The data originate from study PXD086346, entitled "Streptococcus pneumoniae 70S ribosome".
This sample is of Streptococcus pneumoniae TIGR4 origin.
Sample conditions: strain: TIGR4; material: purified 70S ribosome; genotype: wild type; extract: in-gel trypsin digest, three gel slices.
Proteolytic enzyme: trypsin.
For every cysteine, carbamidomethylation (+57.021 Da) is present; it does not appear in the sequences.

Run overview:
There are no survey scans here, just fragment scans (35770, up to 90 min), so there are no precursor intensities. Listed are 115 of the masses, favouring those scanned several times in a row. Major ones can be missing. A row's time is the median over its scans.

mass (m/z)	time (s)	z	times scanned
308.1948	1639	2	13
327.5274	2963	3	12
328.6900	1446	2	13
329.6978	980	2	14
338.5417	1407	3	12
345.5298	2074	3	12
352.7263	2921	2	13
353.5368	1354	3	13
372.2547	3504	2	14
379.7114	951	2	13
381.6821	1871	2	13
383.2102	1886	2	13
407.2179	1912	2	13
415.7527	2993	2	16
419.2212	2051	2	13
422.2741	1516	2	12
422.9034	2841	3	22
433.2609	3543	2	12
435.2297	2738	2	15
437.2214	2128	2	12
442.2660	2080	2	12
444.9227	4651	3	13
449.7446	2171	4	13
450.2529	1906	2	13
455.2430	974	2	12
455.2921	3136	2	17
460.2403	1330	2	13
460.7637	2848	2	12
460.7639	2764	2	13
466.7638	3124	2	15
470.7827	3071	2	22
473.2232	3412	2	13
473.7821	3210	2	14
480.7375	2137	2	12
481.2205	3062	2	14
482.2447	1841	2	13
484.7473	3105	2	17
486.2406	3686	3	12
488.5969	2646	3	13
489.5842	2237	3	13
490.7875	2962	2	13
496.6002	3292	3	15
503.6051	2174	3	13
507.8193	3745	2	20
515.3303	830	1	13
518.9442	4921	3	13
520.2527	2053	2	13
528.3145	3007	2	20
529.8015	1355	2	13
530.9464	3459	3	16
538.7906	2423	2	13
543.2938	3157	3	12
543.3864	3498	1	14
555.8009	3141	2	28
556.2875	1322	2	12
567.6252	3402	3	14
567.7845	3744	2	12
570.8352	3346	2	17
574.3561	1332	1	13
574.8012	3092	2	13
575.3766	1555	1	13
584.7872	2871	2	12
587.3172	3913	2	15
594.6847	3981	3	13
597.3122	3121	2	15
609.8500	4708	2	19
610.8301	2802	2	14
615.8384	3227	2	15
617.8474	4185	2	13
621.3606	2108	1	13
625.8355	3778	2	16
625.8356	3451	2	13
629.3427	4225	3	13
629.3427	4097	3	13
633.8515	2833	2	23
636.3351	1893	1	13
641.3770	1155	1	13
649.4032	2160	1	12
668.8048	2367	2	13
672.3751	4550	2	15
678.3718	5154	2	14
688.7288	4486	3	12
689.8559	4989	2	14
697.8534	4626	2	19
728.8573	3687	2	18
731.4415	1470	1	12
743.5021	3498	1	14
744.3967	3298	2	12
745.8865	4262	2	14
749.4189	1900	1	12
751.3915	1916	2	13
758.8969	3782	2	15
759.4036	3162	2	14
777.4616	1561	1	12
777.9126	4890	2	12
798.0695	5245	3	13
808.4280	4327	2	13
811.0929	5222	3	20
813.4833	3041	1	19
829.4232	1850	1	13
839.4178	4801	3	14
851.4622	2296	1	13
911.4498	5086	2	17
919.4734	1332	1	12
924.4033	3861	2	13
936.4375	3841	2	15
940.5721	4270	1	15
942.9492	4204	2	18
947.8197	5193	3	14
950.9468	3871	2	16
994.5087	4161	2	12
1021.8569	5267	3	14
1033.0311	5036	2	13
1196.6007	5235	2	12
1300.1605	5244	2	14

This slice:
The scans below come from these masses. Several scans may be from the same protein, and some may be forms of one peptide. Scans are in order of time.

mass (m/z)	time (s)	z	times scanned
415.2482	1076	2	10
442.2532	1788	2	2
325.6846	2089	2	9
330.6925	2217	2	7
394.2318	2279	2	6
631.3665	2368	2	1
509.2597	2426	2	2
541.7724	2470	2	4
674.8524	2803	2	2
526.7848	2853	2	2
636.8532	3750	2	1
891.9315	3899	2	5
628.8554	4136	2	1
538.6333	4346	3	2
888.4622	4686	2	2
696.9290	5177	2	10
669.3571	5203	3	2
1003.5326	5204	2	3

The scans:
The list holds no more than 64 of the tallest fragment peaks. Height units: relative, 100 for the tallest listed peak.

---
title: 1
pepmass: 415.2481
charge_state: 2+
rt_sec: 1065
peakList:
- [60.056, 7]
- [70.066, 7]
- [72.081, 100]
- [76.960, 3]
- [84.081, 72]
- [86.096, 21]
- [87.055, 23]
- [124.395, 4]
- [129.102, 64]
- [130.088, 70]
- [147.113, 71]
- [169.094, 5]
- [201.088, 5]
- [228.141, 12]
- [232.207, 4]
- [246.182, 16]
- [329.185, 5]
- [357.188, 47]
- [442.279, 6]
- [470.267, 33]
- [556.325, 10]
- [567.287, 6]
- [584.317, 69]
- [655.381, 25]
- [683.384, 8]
Rank 1: RAELNVK, moderate
Assignments: 147.113 is y1, 246.182 is y2, 357.188 is b3, 470.267 is b4, 584.317 is b5, 683.384 is b6, 129.102 is y1-H2O, 130.088 is y1-NH3, 655.381 is y6-H2O, 567.287 is b5-NH3, 442.279 is a4, 201.088 is internal-AE, 72.081 is Imm-V, 84.081 is Imm-K-NH3, 86.096 is Imm-L/I, 87.055 is Imm-N

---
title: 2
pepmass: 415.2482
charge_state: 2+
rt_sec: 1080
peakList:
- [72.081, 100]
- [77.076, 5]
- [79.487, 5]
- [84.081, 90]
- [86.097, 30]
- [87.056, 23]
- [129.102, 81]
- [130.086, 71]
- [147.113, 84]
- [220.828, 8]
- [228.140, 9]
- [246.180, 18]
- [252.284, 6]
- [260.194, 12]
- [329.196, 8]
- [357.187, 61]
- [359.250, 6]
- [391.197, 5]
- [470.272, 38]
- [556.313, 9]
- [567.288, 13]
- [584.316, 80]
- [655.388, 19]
Rank 1: RAELNVK, moderate
Assignments: 147.113 is y1, 246.180 is y2, 357.187 is b3, 470.272 is b4, 584.316 is b5, 129.102 is y1-H2O, 130.086 is y1-NH3, 567.288 is b5-NH3, 329.196 is a3, 72.081 is Imm-V, 84.081 is Imm-K-NH3, 86.097 is Imm-L/I, 87.056 is Imm-N

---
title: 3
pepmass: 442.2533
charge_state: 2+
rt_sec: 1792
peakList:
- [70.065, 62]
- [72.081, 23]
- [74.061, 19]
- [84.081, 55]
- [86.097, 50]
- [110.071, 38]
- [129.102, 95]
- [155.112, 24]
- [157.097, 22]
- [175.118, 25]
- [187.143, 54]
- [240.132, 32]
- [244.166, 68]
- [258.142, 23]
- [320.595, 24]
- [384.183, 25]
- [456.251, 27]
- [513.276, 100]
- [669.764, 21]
Rank 1: GVTIGPSPR, very high
Protein: Choline binding protein F (cbpF, A0A0H2UNH9)
Assignments: 175.118 is y1, 456.251 is y4, 513.276 is y5, 157.097 is b2, 258.142 is b3, 240.132 is b3-H2O, 129.102 is a2, 70.065 is Imm-P, 72.081 is Imm-V, 74.061 is Imm-T, 86.097 is Imm-L/I

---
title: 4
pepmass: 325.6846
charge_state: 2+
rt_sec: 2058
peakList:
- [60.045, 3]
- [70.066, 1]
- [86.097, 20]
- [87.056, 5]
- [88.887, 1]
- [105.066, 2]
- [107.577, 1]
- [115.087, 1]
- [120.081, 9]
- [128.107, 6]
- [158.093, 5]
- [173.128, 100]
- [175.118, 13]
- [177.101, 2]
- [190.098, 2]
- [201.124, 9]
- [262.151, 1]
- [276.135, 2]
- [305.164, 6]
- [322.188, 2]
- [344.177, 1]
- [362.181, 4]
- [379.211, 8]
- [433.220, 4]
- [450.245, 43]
Rank 1: no confident match

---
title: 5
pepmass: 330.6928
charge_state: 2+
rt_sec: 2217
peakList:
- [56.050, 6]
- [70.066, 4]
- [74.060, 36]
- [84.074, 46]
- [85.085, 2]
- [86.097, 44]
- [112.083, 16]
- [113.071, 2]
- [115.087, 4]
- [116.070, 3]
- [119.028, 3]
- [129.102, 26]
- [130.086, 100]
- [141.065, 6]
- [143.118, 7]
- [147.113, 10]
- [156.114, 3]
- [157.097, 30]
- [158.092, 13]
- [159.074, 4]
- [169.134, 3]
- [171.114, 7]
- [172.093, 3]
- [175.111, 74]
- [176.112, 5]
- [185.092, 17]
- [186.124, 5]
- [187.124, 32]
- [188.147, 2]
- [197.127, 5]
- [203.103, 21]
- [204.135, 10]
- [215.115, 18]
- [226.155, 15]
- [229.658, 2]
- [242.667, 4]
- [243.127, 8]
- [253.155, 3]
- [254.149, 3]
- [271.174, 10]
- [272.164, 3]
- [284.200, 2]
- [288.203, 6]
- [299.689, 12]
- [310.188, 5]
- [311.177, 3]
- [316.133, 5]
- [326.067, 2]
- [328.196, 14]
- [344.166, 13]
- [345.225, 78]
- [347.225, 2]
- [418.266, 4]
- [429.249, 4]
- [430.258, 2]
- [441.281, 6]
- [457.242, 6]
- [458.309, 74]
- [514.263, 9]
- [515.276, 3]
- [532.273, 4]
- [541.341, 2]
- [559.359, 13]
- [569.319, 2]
Rank 1: no confident match

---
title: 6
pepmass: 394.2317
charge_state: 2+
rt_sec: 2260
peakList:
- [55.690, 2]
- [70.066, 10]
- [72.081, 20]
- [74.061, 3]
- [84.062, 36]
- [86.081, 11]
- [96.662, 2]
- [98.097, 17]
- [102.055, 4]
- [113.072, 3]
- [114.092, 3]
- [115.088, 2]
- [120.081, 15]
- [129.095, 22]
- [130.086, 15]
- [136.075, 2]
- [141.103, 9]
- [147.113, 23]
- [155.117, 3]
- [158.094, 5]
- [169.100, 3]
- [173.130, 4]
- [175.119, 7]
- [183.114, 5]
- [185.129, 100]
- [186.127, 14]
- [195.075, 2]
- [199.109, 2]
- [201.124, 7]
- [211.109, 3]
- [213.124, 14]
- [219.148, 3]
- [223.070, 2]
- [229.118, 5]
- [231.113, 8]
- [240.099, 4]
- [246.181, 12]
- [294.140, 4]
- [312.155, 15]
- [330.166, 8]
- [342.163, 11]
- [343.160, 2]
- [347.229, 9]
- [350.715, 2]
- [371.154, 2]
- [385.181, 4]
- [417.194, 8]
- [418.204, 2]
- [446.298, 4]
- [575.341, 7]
Rank 1: unassigned

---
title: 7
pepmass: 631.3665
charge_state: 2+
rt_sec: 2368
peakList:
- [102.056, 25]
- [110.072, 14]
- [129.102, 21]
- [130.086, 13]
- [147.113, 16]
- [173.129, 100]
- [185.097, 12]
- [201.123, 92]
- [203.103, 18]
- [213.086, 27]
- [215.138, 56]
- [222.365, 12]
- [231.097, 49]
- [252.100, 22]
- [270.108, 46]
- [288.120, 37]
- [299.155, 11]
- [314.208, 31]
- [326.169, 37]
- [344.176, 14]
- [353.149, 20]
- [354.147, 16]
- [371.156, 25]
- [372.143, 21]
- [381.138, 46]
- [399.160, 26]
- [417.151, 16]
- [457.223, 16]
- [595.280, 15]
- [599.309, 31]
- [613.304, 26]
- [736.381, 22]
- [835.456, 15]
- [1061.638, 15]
Rank 1: TVLIVHHDLSK, very high
Protein: Manganese ABC transporter, ATP-binding protein (psaB, A0A0H2UR84)
Assignments: 147.113 is y1, 599.309 is y5, 736.381 is y6, 835.456 is y7, 201.123 is b2, 314.208 is b3, 129.102 is y1-H2O, 130.086 is y1-NH3, 173.129 is a2, 110.072 is Imm-H

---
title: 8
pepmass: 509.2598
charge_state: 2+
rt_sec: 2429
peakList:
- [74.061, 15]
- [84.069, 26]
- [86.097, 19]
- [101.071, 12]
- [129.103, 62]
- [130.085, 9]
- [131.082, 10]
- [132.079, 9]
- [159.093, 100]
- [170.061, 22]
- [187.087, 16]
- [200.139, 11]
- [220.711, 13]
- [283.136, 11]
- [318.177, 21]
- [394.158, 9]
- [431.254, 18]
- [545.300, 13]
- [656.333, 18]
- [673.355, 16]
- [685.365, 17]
Rank 1: TGWQNLGNK, very high
Protein: Choline binding protein F (cbpF, A0A0H2UNH9)
Assignments: 318.177 is y3, 431.254 is y4, 545.300 is y5, 673.355 is y6, 129.103 is y1-H2O, 130.085 is y1-NH3, 656.333 is y6-NH3, 74.061 is a1, 131.082 is a2, 86.097 is Imm-L/I, 101.071 is Imm-Q, 159.093 is Imm-W

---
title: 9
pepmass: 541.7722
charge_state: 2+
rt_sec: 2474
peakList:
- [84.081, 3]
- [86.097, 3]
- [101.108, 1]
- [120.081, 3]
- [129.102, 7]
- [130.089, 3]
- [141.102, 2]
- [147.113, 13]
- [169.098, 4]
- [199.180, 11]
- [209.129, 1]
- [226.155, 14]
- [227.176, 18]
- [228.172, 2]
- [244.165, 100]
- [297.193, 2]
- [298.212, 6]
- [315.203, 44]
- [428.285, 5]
Rank 1: ETFTETNLK, low
Protein: Manganese ABC transporter, ATP-binding protein (psaB, A0A0H2UR84), if the peptide is right
Assignments: 147.113 is y1, 129.102 is y1-H2O, 130.089 is y1-NH3, 84.081 is Imm-K-NH3, 86.097 is Imm-L/I, 101.108 is Imm-K, 120.081 is Imm-F

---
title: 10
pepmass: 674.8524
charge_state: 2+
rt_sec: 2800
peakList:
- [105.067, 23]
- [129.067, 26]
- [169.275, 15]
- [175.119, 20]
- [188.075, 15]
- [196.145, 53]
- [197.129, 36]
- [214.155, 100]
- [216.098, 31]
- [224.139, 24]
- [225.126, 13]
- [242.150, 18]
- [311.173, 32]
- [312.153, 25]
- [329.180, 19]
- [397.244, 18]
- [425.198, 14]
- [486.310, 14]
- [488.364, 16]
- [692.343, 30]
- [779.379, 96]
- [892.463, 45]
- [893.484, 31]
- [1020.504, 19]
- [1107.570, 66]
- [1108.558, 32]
Rank 1: QISQLSGGQFQR, very high
Protein: Manganese ABC transporter, ATP-binding protein (psaB, A0A0H2UR84)
Assignments: 175.119 is y1, 692.343 is y6, 779.379 is y7, 892.463 is y8, 1107.570 is y10, 242.150 is b2, 329.180 is b3, 224.139 is b2-H2O, 225.126 is b2-NH3, 311.173 is b3-H2O, 312.153 is b3-NH3, 214.155 is a2, 216.098 is internal-SQ

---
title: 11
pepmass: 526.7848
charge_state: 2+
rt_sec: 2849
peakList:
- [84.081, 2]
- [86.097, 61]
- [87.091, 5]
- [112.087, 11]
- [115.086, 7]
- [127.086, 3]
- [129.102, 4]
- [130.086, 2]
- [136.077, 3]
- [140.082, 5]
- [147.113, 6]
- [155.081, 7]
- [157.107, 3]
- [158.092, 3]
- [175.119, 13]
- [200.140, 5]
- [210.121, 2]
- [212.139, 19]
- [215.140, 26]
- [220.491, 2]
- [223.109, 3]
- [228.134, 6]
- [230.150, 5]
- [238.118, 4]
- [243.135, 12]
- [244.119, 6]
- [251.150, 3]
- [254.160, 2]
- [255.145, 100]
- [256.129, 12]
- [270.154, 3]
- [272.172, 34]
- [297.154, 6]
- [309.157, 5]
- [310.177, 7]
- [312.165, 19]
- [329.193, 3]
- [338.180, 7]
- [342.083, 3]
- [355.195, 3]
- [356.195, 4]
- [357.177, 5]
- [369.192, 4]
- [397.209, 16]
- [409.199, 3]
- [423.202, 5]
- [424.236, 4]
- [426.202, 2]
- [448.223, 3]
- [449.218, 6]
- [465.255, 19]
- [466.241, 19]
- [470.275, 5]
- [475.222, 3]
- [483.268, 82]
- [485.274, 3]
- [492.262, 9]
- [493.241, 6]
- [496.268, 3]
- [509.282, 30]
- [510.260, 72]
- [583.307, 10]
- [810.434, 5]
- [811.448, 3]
Rank 1: IENLSVSYK, very high
Protein: Manganese ABC transporter, ATP-binding protein (psaB, A0A0H2UR84)
Assignments: 147.113 is y1, 310.177 is y2, 397.209 is y3, 583.307 is y5, 810.434 is y7, 243.135 is b2, 357.177 is b3, 129.102 is y1-H2O, 130.086 is y1-NH3, 215.140 is a2, 84.081 is Imm-K-NH3, 86.097 is Imm-L/I, 136.077 is Imm-Y

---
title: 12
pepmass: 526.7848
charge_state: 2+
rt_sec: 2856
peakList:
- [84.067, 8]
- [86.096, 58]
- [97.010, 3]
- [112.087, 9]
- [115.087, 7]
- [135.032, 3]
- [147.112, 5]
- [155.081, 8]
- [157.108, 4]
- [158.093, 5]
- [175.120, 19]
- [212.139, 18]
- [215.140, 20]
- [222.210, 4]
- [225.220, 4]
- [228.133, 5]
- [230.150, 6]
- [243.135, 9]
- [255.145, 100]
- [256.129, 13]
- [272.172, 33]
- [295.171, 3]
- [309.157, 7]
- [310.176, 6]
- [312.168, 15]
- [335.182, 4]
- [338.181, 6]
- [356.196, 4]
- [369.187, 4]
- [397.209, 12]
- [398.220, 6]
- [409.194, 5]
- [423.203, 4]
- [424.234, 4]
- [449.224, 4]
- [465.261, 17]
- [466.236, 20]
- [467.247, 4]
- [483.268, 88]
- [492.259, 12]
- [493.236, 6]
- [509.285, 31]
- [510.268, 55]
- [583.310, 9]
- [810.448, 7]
The same precursor as scan 11 and at about the same time. Shared peaks include scan 11's b2, y1, y2, y3, y5 and y7.
Rank 1: IENLSVSYK, very high
Protein: Manganese ABC transporter, ATP-binding protein (psaB, A0A0H2UR84)
Assignments: 147.112 is y1, 310.176 is y2, 397.209 is y3, 583.310 is y5, 810.448 is y7, 243.135 is b2, 215.140 is a2, 86.096 is Imm-L/I

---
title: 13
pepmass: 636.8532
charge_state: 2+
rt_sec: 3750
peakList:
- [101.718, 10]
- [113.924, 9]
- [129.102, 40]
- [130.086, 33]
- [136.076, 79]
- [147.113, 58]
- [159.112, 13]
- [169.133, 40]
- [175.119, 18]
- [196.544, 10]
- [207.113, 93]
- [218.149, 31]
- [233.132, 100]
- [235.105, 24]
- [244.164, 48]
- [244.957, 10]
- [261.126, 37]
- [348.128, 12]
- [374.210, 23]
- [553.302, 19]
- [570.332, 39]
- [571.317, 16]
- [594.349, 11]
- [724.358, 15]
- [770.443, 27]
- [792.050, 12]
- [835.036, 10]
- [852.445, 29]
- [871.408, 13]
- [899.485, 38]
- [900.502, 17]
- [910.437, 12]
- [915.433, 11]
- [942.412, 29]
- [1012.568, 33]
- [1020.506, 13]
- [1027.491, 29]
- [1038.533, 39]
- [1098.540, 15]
Rank 1: M[Oxidation]IIESIPNALR, very high
Protein: Xanthine/uracil permease family protein (SP_0287, A0A0H2UNH2)
Assignments: 175.119 is y1, 570.332 is y5, 770.443 is y7, 899.485 is y8, 1012.568 is y9, 261.126 is b2, 374.210 is b3, 553.302 is y5-NH3, 233.132 is a2

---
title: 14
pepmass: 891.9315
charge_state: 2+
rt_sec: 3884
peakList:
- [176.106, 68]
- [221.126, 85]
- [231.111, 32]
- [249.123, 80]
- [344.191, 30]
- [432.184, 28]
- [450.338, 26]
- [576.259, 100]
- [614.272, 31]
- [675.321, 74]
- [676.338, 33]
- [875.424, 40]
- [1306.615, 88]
Rank 1: FTIDPGNYTVVGEGADK, high
Protein: Xanthine/uracil permease family protein (SP_0287, A0A0H2UNH2)
Assignments: 576.259 is y6, 675.321 is y7, 1306.615 is y13, 249.123 is b2, 231.111 is b2-H2O, 344.191 is b3-H2O, 221.126 is a2, 432.184 is internal-PGNY

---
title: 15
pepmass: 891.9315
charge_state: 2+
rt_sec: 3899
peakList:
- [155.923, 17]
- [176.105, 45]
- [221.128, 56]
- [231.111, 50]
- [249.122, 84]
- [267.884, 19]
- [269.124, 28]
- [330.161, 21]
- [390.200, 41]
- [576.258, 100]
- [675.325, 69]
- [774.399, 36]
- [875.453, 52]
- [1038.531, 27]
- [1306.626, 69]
The same precursor as scan 14 and at about the same time. Shared peaks include scan 14's b2, y6, y7 and y13.
Rank 1: FTIDPGNYTVVGEGADK, very high
Protein: Xanthine/uracil permease family protein (SP_0287, A0A0H2UNH2)
Assignments: 390.200 is y4, 576.258 is y6, 675.325 is y7, 774.399 is y8, 875.453 is y9, 1038.531 is y10, 1306.626 is y13, 249.122 is b2, 231.111 is b2-H2O, 221.128 is a2, 269.124 is internal-PGN

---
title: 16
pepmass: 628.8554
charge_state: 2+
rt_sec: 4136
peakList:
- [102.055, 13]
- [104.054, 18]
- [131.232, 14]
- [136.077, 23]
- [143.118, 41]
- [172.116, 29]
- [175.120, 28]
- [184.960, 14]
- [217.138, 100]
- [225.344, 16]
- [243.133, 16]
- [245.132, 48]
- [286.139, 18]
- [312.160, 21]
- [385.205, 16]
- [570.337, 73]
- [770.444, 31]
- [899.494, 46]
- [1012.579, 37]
Relative to scan 13, this peptide measures about 16.00 Da lighter. Shared peaks include scan 13's y1, y5, y7, y8 and y9. Moved by the same mass: that scan's b2 to 245.132.
Rank 1: MIIESIPNALR, very high
Protein: Xanthine/uracil permease family protein (SP_0287, A0A0H2UNH2)
Assignments: 175.120 is y1, 570.337 is y5, 770.444 is y7, 899.494 is y8, 1012.579 is y9, 245.132 is b2, 217.138 is a2, 243.133 is internal-IE, 102.055 is Imm-E, 104.054 is Imm-M

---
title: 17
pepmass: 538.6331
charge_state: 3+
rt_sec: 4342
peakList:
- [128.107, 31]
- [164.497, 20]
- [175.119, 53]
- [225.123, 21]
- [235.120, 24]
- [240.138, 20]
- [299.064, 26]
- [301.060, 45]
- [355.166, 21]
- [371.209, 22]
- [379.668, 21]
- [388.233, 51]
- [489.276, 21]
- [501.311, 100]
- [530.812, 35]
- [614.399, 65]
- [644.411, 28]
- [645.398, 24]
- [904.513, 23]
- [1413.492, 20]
Rank 1: IPHYFDQVLLVNR, high
Protein: Manganese ABC transporter, ATP-binding protein (psaB, A0A0H2UR84)
Assignments: 175.119 is y1, 388.233 is y3, 501.311 is y4, 614.399 is y5, 371.209 is y3-NH3, 235.120 is internal-PH

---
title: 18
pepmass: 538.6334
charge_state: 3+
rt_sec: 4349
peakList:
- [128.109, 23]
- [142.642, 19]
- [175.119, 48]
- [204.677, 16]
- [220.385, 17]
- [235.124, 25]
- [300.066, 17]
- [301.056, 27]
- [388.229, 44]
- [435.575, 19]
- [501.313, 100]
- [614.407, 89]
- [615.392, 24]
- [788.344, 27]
Same precursor as scan 17 and at about the same time. Recurring here: scan 17's y1, y3, y4 and y5.
Rank 1: IPHYFDQVLLVNR, high
Protein: Manganese ABC transporter, ATP-binding protein (psaB, A0A0H2UR84)
Assignments: 175.119 is y1, 388.229 is y3, 501.313 is y4, 614.407 is y5

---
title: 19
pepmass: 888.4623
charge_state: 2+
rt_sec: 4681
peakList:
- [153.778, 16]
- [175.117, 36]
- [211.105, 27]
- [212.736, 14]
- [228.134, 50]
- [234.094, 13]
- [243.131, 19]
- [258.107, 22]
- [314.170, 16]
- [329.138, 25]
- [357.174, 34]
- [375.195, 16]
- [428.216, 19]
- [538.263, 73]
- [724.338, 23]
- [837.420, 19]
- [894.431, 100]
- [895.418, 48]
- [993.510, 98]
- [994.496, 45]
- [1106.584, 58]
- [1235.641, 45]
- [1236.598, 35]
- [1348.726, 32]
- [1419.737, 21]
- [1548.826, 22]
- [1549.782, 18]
Rank 1: VQEALEIVGLADYAER, very high
Protein: Manganese ABC transporter, ATP-binding protein (psaB, A0A0H2UR84)
Assignments: 175.117 is y1, 375.195 is y3, 538.263 is y4, 724.338 is y6, 837.420 is y7, 894.431 is y8, 993.510 is y9, 1106.584 is y10, 1235.641 is y11, 1348.726 is y12, 1419.737 is y13, 228.134 is b2, 357.174 is b3, 428.216 is b4, 211.105 is b2-NH3, 258.107 is internal-QE, 314.170 is internal-EAL

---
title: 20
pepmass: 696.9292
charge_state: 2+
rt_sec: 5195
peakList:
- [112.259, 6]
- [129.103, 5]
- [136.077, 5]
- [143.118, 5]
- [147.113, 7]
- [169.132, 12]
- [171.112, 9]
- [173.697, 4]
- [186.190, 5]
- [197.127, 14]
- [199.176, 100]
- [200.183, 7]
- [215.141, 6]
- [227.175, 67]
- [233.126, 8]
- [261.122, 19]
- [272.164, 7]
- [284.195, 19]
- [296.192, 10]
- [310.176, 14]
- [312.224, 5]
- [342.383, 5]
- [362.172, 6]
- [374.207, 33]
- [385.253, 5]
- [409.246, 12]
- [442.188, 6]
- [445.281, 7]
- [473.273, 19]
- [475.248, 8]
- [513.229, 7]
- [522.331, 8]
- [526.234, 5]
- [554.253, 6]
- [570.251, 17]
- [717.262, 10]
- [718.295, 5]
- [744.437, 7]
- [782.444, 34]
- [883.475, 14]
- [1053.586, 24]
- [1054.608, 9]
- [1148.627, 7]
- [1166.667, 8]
Rank 1: ILIGLTPYLVYK, very high
Protein: Membrane protein (SP_1232, A0A0H2UQD6)
Assignments: 147.113 is y1, 310.176 is y2, 409.246 is y3, 522.331 is y4, 782.444 is y6, 1053.586 is y9, 1166.667 is y10, 227.175 is b2, 129.103 is y1-H2O, 284.195 is internal-LIG, 362.172 is internal-TPY, 374.207 is internal-PYL, 473.273 is internal-PYLV, 136.077 is Imm-Y

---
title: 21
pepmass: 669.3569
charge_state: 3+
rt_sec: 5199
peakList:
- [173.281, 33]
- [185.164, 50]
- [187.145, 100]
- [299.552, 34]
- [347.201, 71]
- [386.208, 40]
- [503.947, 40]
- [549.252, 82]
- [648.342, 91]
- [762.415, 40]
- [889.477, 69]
Rank 1: TIFGAALGSEGLGALVSDTAR, low
Protein: Xanthine/uracil permease family protein (SP_0287, A0A0H2UNH2), if the peptide is right
Assignments: 347.201 is y3, 549.252 is y5, 648.342 is y6, 889.477 is y9, 187.145 is a2

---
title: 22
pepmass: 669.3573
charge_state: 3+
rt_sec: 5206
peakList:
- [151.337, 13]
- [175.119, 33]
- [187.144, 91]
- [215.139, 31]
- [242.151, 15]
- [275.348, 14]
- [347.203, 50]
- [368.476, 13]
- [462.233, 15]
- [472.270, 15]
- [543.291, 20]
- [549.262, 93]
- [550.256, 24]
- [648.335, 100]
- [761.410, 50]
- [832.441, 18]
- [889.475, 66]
Rank 1: TIFGAALGSEGLGALVSDTAR, high
Protein: Xanthine/uracil permease family protein (SP_0287, A0A0H2UNH2)
Assignments: 175.119 is y1, 347.203 is y3, 462.233 is y4, 549.262 is y5, 648.335 is y6, 761.410 is y7, 832.441 is y8, 889.475 is y9, 215.139 is b2, 543.291 is b6-H2O, 187.144 is a2, 242.151 is internal-ALG

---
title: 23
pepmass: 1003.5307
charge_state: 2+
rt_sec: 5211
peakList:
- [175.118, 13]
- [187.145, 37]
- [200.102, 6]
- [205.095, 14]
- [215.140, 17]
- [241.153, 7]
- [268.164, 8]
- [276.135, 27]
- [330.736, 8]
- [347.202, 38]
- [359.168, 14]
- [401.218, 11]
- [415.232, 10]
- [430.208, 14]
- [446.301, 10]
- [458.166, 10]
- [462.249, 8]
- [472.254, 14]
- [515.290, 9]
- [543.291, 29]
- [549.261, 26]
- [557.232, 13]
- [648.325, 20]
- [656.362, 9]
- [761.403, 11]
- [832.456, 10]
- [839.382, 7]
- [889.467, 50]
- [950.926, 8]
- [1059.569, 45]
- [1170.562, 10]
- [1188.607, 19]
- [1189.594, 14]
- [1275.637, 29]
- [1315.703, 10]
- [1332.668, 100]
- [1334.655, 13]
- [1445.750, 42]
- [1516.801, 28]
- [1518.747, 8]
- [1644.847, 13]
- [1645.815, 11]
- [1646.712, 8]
The same neutral mass as scan 22, at another charge and at about the same time. The peaks in common include scan 22's b2, y1, y3, y5, y6, y7, y8 and y9.
Rank 1: TIFGAALGSEGLGALVSDTAR, very high
Protein: Xanthine/uracil permease family protein (SP_0287, A0A0H2UNH2)
Assignments: 175.118 is y1, 347.202 is y3, 549.261 is y5, 648.325 is y6, 761.403 is y7, 832.456 is y8, 889.467 is y9, 1059.569 is y11, 1188.607 is y12, 1275.637 is y13, 1332.668 is y14, 1445.750 is y15, 1516.801 is y16, 1644.847 is y18, 215.140 is b2, 401.218 is b4-H2O, 472.254 is b5-H2O, 543.291 is b6-H2O, 656.362 is b7-H2O, 187.145 is a2, 200.102 is internal-GAA, 205.095 is internal-FG

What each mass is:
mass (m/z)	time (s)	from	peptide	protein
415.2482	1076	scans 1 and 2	RAELNVK (uncertain)	-
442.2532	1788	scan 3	GVTIGPSPR	cbpF
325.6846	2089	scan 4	unknown	-
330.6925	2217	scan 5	unknown	-
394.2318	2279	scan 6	unknown	-
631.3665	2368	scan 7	TVLIVHHDLSK	psaB
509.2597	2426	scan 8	TGWQNLGNK	cbpF
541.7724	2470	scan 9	ETFTETNLK (uncertain)	psaB, if the peptide is right
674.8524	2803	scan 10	QISQLSGGQFQR	psaB
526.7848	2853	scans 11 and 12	IENLSVSYK	psaB
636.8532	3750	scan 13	M[Oxidation]IIESIPNALR	Xanthine/uracil permease family protein (A0A0H2UNH2)
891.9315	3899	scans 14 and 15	FTIDPGNYTVVGEGADK	Xanthine/uracil permease family protein (A0A0H2UNH2)
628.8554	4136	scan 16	MIIESIPNALR	Xanthine/uracil permease family protein (A0A0H2UNH2)
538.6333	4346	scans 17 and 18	IPHYFDQVLLVNR	psaB
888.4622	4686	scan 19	VQEALEIVGLADYAER	psaB
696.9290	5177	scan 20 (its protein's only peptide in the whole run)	ILIGLTPYLVYK	Membrane protein (A0A0H2UQD6) (rests on one peptide)
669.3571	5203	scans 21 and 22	TIFGAALGSEGLGALVSDTAR	Xanthine/uracil permease family protein (A0A0H2UNH2)
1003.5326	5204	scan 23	TIFGAALGSEGLGALVSDTAR	Xanthine/uracil permease family protein (A0A0H2UNH2)

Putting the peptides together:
- Scans 3 and 8: 2 peptides of Choline binding protein F (cbpF, A0A0H2UNH9). These scans cover residues 84-92 and 262-270 of its 340 residues.
- Scans 7, 10, 11, 12, 17, 18 and 19: 5 peptides of Manganese ABC transporter, ATP-binding protein (psaB, A0A0H2UR84). These scans cover residues 4-12, 114-141 and 185-208 of its 240 residues. Scan 9 may belong here too.
- Scans 13, 14, 15, 16, 22 and 23: 3 peptides of Xanthine/uracil permease family protein (SP_0287, A0A0H2UNH2). These scans cover residues 139-149, 173-189 and 272-292 of its 490 residues. Scan 21 may belong here too.